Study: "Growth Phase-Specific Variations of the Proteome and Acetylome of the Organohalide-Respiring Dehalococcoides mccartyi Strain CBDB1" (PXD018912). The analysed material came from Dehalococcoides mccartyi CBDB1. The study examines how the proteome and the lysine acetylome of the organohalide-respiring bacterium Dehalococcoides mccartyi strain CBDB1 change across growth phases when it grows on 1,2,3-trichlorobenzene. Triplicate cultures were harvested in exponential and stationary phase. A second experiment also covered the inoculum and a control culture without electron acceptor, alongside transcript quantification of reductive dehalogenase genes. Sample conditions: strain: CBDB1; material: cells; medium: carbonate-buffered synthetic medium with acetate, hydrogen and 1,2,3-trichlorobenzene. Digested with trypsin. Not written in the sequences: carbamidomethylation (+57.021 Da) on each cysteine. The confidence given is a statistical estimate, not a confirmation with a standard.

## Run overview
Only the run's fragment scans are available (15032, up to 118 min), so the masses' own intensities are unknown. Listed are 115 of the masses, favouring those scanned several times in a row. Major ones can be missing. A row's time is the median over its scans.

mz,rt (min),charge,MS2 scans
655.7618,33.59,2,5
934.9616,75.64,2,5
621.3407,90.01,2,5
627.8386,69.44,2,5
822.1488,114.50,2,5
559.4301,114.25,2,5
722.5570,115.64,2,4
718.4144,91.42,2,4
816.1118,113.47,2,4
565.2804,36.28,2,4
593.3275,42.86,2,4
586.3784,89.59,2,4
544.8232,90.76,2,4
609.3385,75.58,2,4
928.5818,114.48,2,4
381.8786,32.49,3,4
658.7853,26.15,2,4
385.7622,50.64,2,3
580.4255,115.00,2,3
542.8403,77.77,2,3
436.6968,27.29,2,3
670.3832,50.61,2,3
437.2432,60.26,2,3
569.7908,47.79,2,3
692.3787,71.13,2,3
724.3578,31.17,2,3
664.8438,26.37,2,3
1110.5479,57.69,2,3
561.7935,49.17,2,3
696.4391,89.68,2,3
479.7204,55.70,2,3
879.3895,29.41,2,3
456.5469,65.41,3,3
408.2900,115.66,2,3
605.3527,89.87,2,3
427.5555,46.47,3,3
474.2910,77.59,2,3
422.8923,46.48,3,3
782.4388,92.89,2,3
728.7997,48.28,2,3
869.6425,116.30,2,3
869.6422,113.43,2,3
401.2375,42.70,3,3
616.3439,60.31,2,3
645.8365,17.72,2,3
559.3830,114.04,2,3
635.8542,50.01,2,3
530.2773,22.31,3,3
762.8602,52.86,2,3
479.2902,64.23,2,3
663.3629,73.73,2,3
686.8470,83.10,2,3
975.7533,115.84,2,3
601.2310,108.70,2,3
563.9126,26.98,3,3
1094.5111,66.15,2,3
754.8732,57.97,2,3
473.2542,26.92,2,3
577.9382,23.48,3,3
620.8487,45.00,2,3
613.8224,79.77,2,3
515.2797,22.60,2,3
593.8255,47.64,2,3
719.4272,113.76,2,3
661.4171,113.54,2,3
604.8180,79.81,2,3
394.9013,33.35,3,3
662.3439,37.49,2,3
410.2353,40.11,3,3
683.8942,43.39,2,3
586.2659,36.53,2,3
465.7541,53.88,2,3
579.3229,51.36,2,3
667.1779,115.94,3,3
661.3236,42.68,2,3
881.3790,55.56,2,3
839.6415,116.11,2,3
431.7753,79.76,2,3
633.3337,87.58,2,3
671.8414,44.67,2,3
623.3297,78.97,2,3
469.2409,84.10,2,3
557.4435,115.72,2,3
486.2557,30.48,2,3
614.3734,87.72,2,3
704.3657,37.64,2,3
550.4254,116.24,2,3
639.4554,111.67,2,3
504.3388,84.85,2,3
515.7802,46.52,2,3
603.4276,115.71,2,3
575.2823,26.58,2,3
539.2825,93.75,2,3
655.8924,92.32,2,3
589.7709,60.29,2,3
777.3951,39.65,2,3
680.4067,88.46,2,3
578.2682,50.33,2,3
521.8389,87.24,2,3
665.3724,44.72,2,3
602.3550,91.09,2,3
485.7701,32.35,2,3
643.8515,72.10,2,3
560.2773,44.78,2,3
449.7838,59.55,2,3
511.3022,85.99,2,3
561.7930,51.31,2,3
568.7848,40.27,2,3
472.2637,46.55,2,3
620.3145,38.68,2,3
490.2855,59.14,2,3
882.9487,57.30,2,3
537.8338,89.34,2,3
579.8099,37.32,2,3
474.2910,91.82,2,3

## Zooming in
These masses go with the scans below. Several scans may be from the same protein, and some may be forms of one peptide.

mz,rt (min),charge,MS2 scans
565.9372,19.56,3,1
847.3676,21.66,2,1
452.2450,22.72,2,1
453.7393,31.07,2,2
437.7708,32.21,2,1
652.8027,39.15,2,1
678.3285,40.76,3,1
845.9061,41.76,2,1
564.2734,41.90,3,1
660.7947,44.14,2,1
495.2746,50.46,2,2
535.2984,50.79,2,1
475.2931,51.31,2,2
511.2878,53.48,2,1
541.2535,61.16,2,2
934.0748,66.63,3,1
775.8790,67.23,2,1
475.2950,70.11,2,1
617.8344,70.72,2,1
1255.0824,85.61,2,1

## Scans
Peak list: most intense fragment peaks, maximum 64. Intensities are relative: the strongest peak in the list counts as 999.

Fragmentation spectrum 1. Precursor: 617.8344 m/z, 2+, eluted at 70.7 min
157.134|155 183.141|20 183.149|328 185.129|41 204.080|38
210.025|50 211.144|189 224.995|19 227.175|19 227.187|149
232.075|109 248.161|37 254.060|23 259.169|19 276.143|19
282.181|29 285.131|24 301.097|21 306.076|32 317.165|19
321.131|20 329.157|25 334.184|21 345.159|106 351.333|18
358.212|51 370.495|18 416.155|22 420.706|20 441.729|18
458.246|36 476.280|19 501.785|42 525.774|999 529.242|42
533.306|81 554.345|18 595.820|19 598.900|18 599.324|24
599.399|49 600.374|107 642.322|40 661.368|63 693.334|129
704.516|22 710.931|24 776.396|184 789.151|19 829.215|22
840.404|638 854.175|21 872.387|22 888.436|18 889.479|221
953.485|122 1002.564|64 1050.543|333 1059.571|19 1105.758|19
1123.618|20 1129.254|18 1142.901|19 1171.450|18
Leading candidate: AIPIFCGTSLR
Conf.: near certain
Fragment assignments: y4 476.28; y5 533.31; y6 693.33; y7 840.40; y7++ 420.71; y8 953.49; y9 1050.54; y9++ 525.77; b2 185.13; b3 282.18; y3-NH3 358.21; a2 157.13; internal IP-CO 183.15; internal IP 211.14

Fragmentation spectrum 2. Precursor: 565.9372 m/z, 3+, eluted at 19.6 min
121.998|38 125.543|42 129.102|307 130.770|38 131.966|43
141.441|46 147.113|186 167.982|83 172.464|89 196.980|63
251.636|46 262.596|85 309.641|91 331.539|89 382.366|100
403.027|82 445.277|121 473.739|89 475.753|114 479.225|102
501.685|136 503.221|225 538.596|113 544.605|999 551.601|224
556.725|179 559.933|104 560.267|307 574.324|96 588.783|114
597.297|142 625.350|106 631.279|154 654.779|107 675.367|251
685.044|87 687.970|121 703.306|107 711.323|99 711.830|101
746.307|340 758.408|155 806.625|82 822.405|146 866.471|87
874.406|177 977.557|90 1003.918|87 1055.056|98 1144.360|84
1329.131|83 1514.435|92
Leading candidate: [+43.0058]-TRSDQDKM[+15.9949]TEGLQK
Conf.: very likely
Fragment assignments: y1 147.11; y4 445.28; y5 574.32; y6 675.37; y7 822.41; y8++ 475.75; y10++ 597.30; b4 503.22; b5 631.28; b6 746.31; b7 874.41; b11++ 654.78; b12++ 711.32; y1-H2O 129.10; y7-CH4SO 758.41; y10-NH3++ 588.78; p-CH4SO+++ 544.61; p-H2O+++ 559.93; p-NH3+++ 560.27; b12++ 13C 711.83

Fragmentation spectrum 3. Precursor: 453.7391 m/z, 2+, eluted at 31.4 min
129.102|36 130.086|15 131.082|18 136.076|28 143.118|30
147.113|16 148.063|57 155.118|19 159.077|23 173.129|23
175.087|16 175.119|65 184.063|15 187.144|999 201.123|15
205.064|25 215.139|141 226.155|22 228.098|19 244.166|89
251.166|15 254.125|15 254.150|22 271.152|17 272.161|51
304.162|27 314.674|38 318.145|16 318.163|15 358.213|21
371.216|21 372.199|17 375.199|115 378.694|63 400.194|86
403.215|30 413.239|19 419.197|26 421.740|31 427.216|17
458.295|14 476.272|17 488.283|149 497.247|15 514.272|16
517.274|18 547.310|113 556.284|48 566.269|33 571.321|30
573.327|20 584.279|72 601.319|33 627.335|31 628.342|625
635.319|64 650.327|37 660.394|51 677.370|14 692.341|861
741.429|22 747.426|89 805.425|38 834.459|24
Leading candidate: TLGM[+15.9949]IAER
Conf.: near certain
Fragment assignments: y1 175.12; y2 304.16; y3 375.20; y4 488.28; y5 635.32; y5++ 318.16; y6 692.34; y7 805.43; y7++ 403.22; b2 215.14; b3 272.16; b4 419.20; y5-CH4SO 571.32; y6-CH4SO 628.34; y7-CH4SO 741.43; y7-CH4SO++ 371.22; b3-H2O 254.15; b5-H2O 514.27; a2 187.14; a3 244.17; p-CH4SO++ 421.74; internal GM[+15.9949] 205.06

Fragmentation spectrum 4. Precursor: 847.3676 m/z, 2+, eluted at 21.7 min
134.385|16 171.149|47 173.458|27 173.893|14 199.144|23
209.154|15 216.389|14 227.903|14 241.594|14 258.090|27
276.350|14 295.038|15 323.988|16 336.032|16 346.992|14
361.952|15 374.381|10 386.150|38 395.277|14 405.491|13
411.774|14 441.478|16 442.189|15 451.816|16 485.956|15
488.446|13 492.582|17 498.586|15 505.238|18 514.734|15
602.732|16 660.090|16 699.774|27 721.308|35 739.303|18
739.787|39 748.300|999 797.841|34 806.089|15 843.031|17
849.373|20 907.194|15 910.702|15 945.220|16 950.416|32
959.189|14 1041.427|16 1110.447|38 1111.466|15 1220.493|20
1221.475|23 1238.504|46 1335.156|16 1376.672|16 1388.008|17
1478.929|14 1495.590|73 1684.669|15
Leading candidate: VVPCQCTQSESGADR
Conf.: near certain
Fragment assignments: y5 505.24; y7 721.31; y8 849.37; y9 950.42; y10 1110.45; y11 1238.50; y12++ 699.77; y13 1495.59; y13++ 748.30; y14++ 797.84; b2 199.14; y11-H2O 1220.49; y11-NH3 1221.48; y13-H2O++ 739.30; y13-NH3++ 739.79; a2 171.15; internal PC 258.09; internal PCQ 386.15

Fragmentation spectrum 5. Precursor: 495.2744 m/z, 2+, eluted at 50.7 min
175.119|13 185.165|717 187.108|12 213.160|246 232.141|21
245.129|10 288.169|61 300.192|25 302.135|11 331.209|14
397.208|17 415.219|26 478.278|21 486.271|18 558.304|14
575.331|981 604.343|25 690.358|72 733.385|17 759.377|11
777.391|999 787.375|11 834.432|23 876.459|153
Leading candidate: IVSDPFVGR
Conf.: near certain
Fragment assignments: y1 175.12; y2 232.14; y3 331.21; y4 478.28; y5 575.33; y5++ 288.17; y6 690.36; y7 777.39; y8 876.46; b2 213.16; b3 300.19; b4 415.22; y5-NH3 558.30; y7-H2O 759.38; b4-H2O 397.21; a2 185.17; p-H2O++ 486.27; internal VS 187.11; internal PF 245.13; internal VSD 302.14

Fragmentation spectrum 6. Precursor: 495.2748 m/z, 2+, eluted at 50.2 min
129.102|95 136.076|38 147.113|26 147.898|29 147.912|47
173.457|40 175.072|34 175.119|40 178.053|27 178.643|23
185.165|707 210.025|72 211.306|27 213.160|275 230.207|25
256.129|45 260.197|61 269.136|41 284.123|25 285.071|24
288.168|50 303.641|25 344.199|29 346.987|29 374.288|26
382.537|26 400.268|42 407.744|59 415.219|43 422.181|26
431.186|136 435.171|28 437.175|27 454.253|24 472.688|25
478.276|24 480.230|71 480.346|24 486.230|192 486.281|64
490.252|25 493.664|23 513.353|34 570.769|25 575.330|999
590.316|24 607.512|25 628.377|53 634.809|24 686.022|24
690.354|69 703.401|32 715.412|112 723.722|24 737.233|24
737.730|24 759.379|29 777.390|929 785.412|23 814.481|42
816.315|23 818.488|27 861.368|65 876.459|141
The same precursor as scan 5. Recurring here: scan 5's b4, y1, y4, y5, y5++, y6, y7 and y8.
Leading candidate: IVSDPFVGR
Conf.: near certain
Fragment assignments: y1 175.12; y4 478.28; y5 575.33; y5++ 288.17; y6 690.35; y7 777.39; y8 876.46; b2 213.16; b4 415.22; y7-H2O 759.38; a2 185.17; internal PFV 344.20

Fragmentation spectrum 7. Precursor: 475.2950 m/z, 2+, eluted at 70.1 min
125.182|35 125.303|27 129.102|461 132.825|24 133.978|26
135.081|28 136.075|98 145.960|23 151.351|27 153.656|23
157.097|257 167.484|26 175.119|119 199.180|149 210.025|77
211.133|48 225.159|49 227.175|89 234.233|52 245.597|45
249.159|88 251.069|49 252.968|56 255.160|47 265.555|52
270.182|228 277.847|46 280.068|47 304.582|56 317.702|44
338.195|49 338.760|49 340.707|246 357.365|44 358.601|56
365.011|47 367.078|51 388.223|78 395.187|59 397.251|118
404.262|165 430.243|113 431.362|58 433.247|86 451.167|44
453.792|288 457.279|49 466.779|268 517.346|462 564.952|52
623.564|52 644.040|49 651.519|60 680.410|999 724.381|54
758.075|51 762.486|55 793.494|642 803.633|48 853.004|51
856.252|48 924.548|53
Leading candidate: [+43.0058]-ILYLTKR
Conf.: very likely
Fragment assignments: y1 175.12; y3 404.26; y4 517.35; y5 680.41; y5++ 340.71; y6 793.49; y6++ 397.25; b1 157.10; b2 270.18; b3 433.25; a1 129.10; p-NH3++ 466.78; immonium Y 136.08

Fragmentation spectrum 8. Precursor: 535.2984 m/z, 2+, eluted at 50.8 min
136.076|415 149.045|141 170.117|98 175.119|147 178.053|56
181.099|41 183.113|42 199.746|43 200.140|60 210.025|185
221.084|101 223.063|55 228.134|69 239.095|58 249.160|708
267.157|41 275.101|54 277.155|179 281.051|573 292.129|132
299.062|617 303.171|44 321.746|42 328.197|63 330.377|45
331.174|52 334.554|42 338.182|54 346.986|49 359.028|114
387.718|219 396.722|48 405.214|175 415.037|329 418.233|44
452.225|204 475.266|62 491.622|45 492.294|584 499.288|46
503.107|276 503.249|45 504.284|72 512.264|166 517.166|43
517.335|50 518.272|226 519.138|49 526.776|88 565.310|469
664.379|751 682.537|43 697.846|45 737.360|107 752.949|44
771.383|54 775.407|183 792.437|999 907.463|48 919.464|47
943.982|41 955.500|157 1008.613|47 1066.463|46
Leading candidate: LYQVINYR at M+1
Conf.: near certain
Fragment assignments: y1 175.12; y2 338.18; y3 452.23; y4 565.31; y5 664.38; y6 792.44; y6++ 396.72; y7 955.50; b2 277.16; b3 405.21; b4 504.28; y6-NH3 775.41; a2 249.16; internal QV-CO 200.14; internal QV 228.13; internal YQ 292.13; immonium Y 136.08

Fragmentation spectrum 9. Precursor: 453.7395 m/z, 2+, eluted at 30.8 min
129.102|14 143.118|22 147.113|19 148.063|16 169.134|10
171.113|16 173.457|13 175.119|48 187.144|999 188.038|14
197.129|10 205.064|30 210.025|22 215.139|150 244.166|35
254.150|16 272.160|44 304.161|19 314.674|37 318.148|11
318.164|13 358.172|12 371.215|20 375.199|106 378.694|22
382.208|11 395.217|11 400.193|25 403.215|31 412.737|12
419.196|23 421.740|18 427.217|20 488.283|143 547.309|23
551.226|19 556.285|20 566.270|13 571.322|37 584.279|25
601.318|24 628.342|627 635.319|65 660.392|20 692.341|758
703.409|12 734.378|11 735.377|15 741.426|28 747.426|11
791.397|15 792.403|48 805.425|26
Same precursor as scan 3. Recurring here: scan 3's y2, y3, y4, y5, y5++, y6, y7 and y7++.
Leading candidate: TLGM[+15.9949]IAER
Conf.: near certain
Fragment assignments: y1 175.12; y2 304.16; y3 375.20; y4 488.28; y5 635.32; y5++ 318.16; y6 692.34; y7 805.43; y7++ 403.22; b2 215.14; b3 272.16; b4 419.20; y3-NH3 358.17; y5-CH4SO 571.32; y6-CH4SO 628.34; y7-CH4SO 741.43; y7-CH4SO++ 371.22; b2-H2O 197.13; b3-H2O 254.15; a2 187.14; a3 244.17; p-CH4SO++ 421.74; internal LG-CO 143.12; internal LG 171.11; internal GM[+15.9949] 205.06; internal LGM[+15.9949] 318.15

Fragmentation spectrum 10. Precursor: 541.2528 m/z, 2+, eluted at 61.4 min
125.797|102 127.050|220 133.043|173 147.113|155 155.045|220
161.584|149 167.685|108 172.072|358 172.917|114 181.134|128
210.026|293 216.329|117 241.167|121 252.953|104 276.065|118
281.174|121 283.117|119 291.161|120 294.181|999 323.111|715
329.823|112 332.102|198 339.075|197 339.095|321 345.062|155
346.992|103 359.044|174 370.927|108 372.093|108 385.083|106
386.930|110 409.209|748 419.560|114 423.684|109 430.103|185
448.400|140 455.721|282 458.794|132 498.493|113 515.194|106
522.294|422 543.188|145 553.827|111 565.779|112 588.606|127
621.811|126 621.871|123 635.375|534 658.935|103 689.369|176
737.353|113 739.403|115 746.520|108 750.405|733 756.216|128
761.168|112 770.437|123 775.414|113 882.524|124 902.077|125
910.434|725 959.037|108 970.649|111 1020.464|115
Leading candidate: GNCDLLDFK
Conf.: near certain
Fragment assignments: y1 147.11; y2 294.18; y3 409.21; y4 522.29; y5 635.38; y6 750.41; y7 910.43; y7++ 455.72; b2 172.07; b3 332.10; b2-NH3 155.05; b4-NH3 430.10; b5-NH3 543.19; internal CD 276.07; immonium C(cam) 133.04

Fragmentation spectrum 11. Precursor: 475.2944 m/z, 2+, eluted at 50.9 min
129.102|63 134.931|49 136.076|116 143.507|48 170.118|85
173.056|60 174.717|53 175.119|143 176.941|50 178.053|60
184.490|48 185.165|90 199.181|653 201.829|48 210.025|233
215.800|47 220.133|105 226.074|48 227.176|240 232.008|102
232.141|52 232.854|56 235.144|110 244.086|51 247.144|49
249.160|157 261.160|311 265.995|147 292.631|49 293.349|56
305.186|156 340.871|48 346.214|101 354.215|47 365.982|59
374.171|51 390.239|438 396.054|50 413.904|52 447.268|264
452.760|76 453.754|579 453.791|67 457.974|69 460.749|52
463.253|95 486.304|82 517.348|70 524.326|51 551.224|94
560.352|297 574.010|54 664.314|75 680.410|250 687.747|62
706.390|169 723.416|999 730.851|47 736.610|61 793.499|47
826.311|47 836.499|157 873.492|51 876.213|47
Leading candidate: ILYLTK[+43.0058]R
Conf.: very likely
Fragment assignments: y1 175.12; y3 447.27; y4 560.35; y5 723.42; y6 836.50; b2 227.18; b3 390.24; y5-NH3 706.39; a2 199.18; immonium Y 136.08

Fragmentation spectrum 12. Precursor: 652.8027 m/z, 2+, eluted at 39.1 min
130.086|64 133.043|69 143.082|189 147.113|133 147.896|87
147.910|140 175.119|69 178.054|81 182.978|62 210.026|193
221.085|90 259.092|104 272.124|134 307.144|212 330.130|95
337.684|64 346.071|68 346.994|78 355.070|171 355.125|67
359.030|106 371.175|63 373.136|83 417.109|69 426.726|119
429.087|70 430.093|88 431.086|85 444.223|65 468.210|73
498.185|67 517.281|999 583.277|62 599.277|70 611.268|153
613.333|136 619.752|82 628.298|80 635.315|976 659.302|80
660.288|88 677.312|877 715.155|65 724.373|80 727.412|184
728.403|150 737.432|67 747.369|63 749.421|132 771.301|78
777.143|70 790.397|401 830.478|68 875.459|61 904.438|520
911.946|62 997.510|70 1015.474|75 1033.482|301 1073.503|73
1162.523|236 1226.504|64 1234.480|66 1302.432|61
Leading candidate: AAEENLCPLCK
Conf.: near certain
Fragment assignments: y1 147.11; y2 307.14; y4 517.28; y5 677.31; y6 790.40; y7 904.44; y8 1033.48; y9 1162.52; b2 143.08; b3 272.12; b6 628.30; y1-NH3 130.09; y5-NH3 660.29; y8-H2O 1015.47; b5-NH3 498.19; b6-NH3 611.27; b7-NH3 771.30; internal EE 259.09; internal AEE 330.13; internal EEN-H2O 355.13; internal LCP 371.18; internal EEN 373.14; immonium C(cam) 133.04

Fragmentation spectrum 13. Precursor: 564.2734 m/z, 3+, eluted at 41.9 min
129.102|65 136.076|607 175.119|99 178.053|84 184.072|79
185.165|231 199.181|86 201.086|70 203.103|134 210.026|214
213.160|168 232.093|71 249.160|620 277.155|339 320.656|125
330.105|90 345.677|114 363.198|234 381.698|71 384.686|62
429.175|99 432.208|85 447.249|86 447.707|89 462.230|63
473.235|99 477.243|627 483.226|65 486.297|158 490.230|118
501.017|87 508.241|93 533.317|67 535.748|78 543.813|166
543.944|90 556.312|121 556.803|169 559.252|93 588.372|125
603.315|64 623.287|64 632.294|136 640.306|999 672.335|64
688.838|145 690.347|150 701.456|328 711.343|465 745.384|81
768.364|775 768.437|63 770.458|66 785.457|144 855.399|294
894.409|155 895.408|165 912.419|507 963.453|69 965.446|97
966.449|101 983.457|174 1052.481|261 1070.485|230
Leading candidate: IYSGSISAGSGAYNSTR
Conf.: near certain
Fragment assignments: y1 175.12; y3 363.20; y4 477.24; y5 640.31; y5++ 320.66; y6 711.34; y7 768.36; y7++ 384.69; y8 855.40; y9 912.42; y10 983.46; y11 1070.49; y11++ 535.75; b2 277.16; b5 508.24; y9-H2O 894.41; y9-H2O++ 447.71; y10-H2O 965.45; y10-H2O++ 483.23; y11-H2O 1052.48; b5-H2O 490.23; b6-H2O 603.32; b7-H2O 690.35; a2 249.16; internal SGS 232.09; immonium Y 136.08; y9-H2O 13C 895.41; y10-H2O 13C 966.45

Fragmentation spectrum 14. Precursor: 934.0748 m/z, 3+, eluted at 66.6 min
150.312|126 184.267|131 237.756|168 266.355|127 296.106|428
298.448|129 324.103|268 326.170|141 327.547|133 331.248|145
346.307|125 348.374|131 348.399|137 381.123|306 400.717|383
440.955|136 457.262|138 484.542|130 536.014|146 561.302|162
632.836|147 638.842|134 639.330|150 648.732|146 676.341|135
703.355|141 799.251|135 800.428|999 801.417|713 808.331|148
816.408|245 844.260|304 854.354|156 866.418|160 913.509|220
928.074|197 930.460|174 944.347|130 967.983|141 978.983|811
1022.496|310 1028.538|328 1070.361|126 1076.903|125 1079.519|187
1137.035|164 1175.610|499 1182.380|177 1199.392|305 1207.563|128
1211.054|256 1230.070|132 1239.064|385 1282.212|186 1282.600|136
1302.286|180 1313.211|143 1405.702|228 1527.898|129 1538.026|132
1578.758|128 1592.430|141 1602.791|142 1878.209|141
Leading candidate: CYGM[+15.9949]DNSPEEPVETFDLPAAEKER
Conf.: near certain
Fragment assignments: y4 561.30; y7 800.43; y7++ 400.72; y8 913.51; y8++ 457.26; y9 1028.54; y10 1175.61; y11++ 638.84; y12 1405.70; y12++ 703.36; y14++ 801.42; y16++ 930.46; y17++ 978.98; y18++ 1022.50; y19++ 1079.52; y20++ 1137.04; y22++ 1239.06; b2 324.10; b3 381.12; b7 844.26; b9 1070.36; b10 1199.39; y22-H2O++ 1230.07; b10-NH3 1182.38; a2 296.11; p-H2O+++ 928.07; internal EPV 326.17

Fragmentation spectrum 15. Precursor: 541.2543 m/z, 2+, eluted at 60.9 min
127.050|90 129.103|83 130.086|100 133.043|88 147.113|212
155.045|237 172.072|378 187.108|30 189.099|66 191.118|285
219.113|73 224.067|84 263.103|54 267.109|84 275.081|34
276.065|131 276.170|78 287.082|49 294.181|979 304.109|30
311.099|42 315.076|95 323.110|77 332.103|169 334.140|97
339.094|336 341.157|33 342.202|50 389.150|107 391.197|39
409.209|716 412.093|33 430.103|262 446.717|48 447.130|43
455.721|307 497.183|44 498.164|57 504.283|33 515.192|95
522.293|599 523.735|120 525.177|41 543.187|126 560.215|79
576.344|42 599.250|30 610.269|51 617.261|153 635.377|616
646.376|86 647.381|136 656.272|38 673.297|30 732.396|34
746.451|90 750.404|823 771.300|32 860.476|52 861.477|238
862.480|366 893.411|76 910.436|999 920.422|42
Same precursor as scan 10. Shared peaks include that scan's y1, y2, y3, y4, y5, y6, y7 and y7++.
Leading candidate: GNCDLLDFK
Conf.: near certain
Fragment assignments: y1 147.11; y2 294.18; y3 409.21; y4 522.29; y5 635.38; y6 750.40; y7 910.44; y7++ 455.72; b2 172.07; b3 332.10; b4 447.13; b5 560.22; b6 673.30; y1-H2O 129.10; y1-NH3 130.09; y2-H2O 276.17; y3-H2O 391.20; y4-H2O 504.28; y6-H2O 732.40; y7-NH3 893.41; y7-H2O++ 446.72; b2-NH3 155.05; b3-NH3 315.08; b4-NH3 430.10; b5-NH3 543.19; b6-NH3 656.27; b7-NH3 771.30; a3 304.11; internal DF 263.10; internal NC 275.08; internal CD 276.07; internal DLL 342.20; internal CDL 389.15; immonium C(cam) 133.04

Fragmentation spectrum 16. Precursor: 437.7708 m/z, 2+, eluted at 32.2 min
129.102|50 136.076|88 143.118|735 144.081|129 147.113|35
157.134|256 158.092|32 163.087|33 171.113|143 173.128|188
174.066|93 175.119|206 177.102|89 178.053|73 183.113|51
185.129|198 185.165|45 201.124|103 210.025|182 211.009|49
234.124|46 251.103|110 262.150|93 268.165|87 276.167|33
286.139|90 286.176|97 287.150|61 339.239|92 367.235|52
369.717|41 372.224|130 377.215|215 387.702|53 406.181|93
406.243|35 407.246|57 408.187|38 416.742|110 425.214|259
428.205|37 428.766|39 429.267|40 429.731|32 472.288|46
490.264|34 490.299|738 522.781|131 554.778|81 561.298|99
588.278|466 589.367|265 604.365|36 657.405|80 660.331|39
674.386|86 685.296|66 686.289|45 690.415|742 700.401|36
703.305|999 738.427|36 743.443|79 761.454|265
Leading candidate: LATVITTR
Conf.: near certain
Fragment assignments: y1 175.12; y2 276.17; y3 377.22; y4 490.30; y5 589.37; y6 690.42; y7 761.45; b2 185.13; b3 286.18; y1-NH3 158.09; y4-H2O 472.29; y7-H2O 743.44; y7-H2O++ 372.22; b3-H2O 268.17; b4-H2O 367.24; a2 157.13; p-H2O++ 428.77; p-H2O++ 13C 429.27
Probably co-isolated: GLDYYSR (2+), giving b2 171.11; y2 262.15; b3 286.14; y3 425.21; y4 588.28; y5 703.31

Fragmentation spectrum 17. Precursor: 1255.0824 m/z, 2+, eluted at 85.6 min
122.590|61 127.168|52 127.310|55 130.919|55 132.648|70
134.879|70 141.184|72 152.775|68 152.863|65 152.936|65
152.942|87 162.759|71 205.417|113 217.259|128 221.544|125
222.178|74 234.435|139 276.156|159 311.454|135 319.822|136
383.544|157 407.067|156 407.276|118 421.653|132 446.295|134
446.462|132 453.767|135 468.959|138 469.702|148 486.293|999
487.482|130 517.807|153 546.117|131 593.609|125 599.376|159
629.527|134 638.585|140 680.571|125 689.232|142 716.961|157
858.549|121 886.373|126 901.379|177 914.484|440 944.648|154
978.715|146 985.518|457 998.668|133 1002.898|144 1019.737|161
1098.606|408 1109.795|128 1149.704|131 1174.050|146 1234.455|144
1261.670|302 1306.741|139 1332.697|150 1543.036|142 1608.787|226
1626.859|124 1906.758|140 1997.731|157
Leading candidate: LAEEDDEVM[+15.9949]EAYLAGEELPIEK
Conf.: very likely
Fragment assignments: y2 276.16; y4 486.29; y5 599.38; y8 914.48; y9 985.52; y10 1098.61; y11 1261.67; y12 1332.70; y14 1608.79; b8 901.38

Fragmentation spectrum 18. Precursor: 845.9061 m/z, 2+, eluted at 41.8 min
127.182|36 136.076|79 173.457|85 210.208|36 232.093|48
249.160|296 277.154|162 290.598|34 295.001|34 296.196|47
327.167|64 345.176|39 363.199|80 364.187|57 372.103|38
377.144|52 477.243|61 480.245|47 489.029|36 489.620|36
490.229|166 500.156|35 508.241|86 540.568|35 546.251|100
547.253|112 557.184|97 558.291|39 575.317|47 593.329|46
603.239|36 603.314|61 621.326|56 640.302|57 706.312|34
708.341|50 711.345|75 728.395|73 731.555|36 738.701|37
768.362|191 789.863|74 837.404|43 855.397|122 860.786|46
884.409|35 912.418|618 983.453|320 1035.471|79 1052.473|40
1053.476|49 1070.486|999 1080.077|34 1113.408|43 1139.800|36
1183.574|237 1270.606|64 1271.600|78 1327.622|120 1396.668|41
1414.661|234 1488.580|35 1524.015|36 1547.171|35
The same neutral mass as scan 13, at another charge and at about the same time. The peaks in common include scan 13's y4, y5, y6, y7, y8, y9, y10 and y11.
Leading candidate: IYSGSISAGSGAYNSTR
Conf.: near certain
Fragment assignments: y3 363.20; y4 477.24; y5 640.30; y6 711.35; y7 768.36; y8 855.40; y9 912.42; y10 983.45; y11 1070.49; y12 1183.57; y13 1270.61; y14 1327.62; y15 1414.66; b2 277.15; b3 364.19; b5 508.24; b6 621.33; y11-H2O 1052.47; b5-H2O 490.23; b6-H2O 603.31; a2 249.16; a5 480.25; a6 593.33; internal SGS 232.09; internal SGSI 345.18; immonium Y 136.08; y11-H2O 13C 1053.48; y13 13C 1271.60

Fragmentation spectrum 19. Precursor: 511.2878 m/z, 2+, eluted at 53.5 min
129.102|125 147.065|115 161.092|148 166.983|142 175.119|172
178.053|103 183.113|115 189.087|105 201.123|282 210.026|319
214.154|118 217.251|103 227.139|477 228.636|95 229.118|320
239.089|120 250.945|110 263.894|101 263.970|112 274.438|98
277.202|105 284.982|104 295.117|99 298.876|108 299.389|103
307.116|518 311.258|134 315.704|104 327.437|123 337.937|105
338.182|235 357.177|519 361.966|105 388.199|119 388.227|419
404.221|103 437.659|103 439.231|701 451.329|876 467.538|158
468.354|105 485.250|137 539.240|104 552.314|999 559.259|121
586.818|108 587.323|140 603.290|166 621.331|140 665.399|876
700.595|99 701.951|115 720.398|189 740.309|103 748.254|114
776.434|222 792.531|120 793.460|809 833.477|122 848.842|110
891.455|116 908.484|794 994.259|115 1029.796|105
Leading candidate: LDQLLTYR
Conf.: near certain
Fragment assignments: y1 175.12; y2 338.18; y3 439.23; y4 552.31; y5 665.40; y6 793.46; y7 908.48; b2 229.12; b3 357.18; y6-NH3 776.43; y6-H2O++ 388.23; y7-NH3 891.46; a2 201.12

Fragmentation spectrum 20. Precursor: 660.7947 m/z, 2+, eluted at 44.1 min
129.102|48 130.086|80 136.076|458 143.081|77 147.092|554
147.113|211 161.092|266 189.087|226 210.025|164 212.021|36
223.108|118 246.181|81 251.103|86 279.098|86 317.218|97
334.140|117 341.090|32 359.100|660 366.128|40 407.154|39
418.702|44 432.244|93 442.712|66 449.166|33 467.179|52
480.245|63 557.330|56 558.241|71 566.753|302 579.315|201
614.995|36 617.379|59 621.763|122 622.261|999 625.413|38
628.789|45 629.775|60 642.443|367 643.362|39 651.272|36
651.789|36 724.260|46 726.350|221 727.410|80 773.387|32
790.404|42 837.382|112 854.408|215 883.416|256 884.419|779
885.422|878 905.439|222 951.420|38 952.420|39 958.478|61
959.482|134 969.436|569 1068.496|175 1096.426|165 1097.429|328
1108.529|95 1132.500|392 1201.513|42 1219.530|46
Leading candidate: TSYDQM[+15.9949]FDAVK
Conf.: near certain
Fragment assignments: y1 147.11; y2 246.18; y3 317.22; y4 432.24; y5 579.32; y6 726.35; y7 854.41; y8 969.44; y9 1132.50; y9++ 566.75; y10 1219.53; b2 189.09; b4 467.18; y1-H2O 129.10; y1-NH3 130.09; y7-NH3 837.38; y7-H2O++ 418.70; y8-CH4SO 905.44; y8-H2O 951.42; y9-CH4SO 1068.50; y9-NH3++ 558.24; y10-H2O 1201.51; b3-H2O 334.14; b4-H2O 449.17; b6-H2O 724.26; a2 161.09; p-CH4SO++ 628.79; p-H2O++ 651.79; internal SYD 366.13; internal YDQ 407.15; immonium Y 136.08; y8-H2O 13C 952.42

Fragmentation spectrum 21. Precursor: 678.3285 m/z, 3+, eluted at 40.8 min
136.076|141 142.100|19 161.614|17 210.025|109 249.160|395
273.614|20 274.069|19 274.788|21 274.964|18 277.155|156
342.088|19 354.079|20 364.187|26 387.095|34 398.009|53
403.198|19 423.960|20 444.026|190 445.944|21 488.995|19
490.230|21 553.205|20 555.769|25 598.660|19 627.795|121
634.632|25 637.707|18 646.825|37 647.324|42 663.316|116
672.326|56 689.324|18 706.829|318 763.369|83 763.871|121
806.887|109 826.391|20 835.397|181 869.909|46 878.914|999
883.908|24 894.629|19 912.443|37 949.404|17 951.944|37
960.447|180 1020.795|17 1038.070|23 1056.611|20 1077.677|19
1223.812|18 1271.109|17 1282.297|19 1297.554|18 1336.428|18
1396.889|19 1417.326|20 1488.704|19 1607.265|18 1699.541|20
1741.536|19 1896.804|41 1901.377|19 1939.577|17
Against scan 13, this peptide measures about 342.17 Da heavier. The peaks in common include that scan's b2. Moved by the same mass, divided by the ion's charge: that scan's y7++ to 555.77 (y10++ here), y11++ to 706.83 (y14++ here).
Leading candidate: IYSGSISAGSGAYNSTRGER
Conf.: very likely
Fragment assignments: y10++ 555.77; y12++ 627.80; y13++ 663.32; y14++ 706.83; y15++ 763.37; y16++ 806.89; y17++ 835.40; y18++ 878.91; y19++ 960.45; b2 277.16; b3 364.19; y17-H2O++ 826.39; y18-H2O++ 869.91; b4-H2O 403.20; b5-H2O 490.23; a2 249.16; p-H2O+++ 672.33; immonium Y 136.08; y15++ 13C 763.87

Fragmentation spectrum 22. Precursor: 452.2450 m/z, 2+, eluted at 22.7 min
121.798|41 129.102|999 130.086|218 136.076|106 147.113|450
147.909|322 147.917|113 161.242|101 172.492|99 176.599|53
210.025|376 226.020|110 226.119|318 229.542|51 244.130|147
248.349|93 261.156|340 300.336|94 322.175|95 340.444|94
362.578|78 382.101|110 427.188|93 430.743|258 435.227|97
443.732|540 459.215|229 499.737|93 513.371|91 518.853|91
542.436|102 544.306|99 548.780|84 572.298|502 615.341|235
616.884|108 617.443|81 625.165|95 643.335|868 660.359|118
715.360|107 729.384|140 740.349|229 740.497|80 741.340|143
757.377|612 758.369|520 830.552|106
Leading candidate: [+43.0058]-RVCLANK
Conf.: likely
Fragment assignments: y1 147.11; y2 261.16; b3 459.22; b4 572.30; b5 643.34; b5++ 322.18; b6 757.38; y1-H2O 129.10; y1-NH3 130.09; y2-NH3 244.13; b6-NH3 740.35; a4 544.31; a5 615.34; a6 729.38; p-NH3++ 443.73

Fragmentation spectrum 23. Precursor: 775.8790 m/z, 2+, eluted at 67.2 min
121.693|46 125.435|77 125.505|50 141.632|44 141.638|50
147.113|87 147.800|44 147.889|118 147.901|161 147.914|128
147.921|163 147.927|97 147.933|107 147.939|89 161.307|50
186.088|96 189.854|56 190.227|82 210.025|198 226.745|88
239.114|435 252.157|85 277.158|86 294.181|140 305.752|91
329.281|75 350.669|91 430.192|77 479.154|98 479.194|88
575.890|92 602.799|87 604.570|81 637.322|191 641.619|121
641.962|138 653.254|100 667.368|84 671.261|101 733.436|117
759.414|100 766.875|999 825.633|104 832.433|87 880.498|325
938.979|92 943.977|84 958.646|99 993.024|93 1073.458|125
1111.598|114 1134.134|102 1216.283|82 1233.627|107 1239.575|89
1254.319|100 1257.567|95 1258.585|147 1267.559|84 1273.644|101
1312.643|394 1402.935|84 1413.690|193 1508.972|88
Leading candidate: HTSDTEPFSALAFK
Conf.: very likely
Fragment assignments: y1 147.11; y2 294.18; y8 880.50; y12 1312.64; y13 1413.69; b2 239.11; b6 671.26; b10 1073.46; b12 1257.57; y2-NH3 277.16; b6-H2O 653.25; b12-H2O 1239.58; p-H2O++ 766.88

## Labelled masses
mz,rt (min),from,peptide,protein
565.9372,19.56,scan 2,[+43.0058]-TRSDQDKM[+15.9949]TEGLQK,fusA
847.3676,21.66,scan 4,VVPCQCTQSESGADR,DNA replication protein (A0A142VAP3)
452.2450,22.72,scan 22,[+43.0058]-RVCLANK (uncertain),"fusA, if the peptide is right"
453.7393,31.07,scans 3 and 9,TLGM[+15.9949]IAER,fusA
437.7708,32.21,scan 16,LATVITTR,DNA replication protein (A0A142VAP3)
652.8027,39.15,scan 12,AAEENLCPLCK,DNA replication protein (A0A142VAP3)
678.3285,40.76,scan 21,IYSGSISAGSGAYNSTRGER,fusA
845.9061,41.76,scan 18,IYSGSISAGSGAYNSTR,fusA
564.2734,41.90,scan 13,IYSGSISAGSGAYNSTR,fusA
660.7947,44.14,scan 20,TSYDQM[+15.9949]FDAVK,DNA replication protein (A0A142VAP3)
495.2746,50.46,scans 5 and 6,IVSDPFVGR,fusA
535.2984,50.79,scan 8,LYQVINYR at M+1,DNA replication protein (A0A142VAP3)
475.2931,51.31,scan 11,ILYLTK[+43.0058]R,fusA
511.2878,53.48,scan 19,LDQLLTYR,DNA replication protein (A0A142VAP3)
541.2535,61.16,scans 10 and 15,GNCDLLDFK,fusA
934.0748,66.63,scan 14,CYGM[+15.9949]DNSPEEPVETFDLPAAEKER,fusA
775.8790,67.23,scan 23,HTSDTEPFSALAFK,fusA
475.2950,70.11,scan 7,[+43.0058]-ILYLTKR,fusA
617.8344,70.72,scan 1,AIPIFCGTSLR,fusA
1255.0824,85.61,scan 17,LAEEDDEVM[+15.9949]EAYLAGEELPIEK,fusA

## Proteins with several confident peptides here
- Scans 1, 2, 3, 5, 6, 7, 9, 10, 11, 13, 14, 15, 17, 18, 21 and 23: 11 peptides of Elongation factor G (fusA, Q3ZZM6). These scans cover residues 31-37, 148-155, 175-207, 219-240, 254-264, 302-324, 330-349 and 416-429 of its 693 residues. Scan 22 may belong here too.
- Scans 4, 8, 12, 16, 19 and 20: 6 peptides of DNA replication protein (Dm11a5_0479, A0A142VAP3). These scans cover residues 30-40, 59-73, 210-217, 364-374, 397-404 and 409-416 of its 469 residues.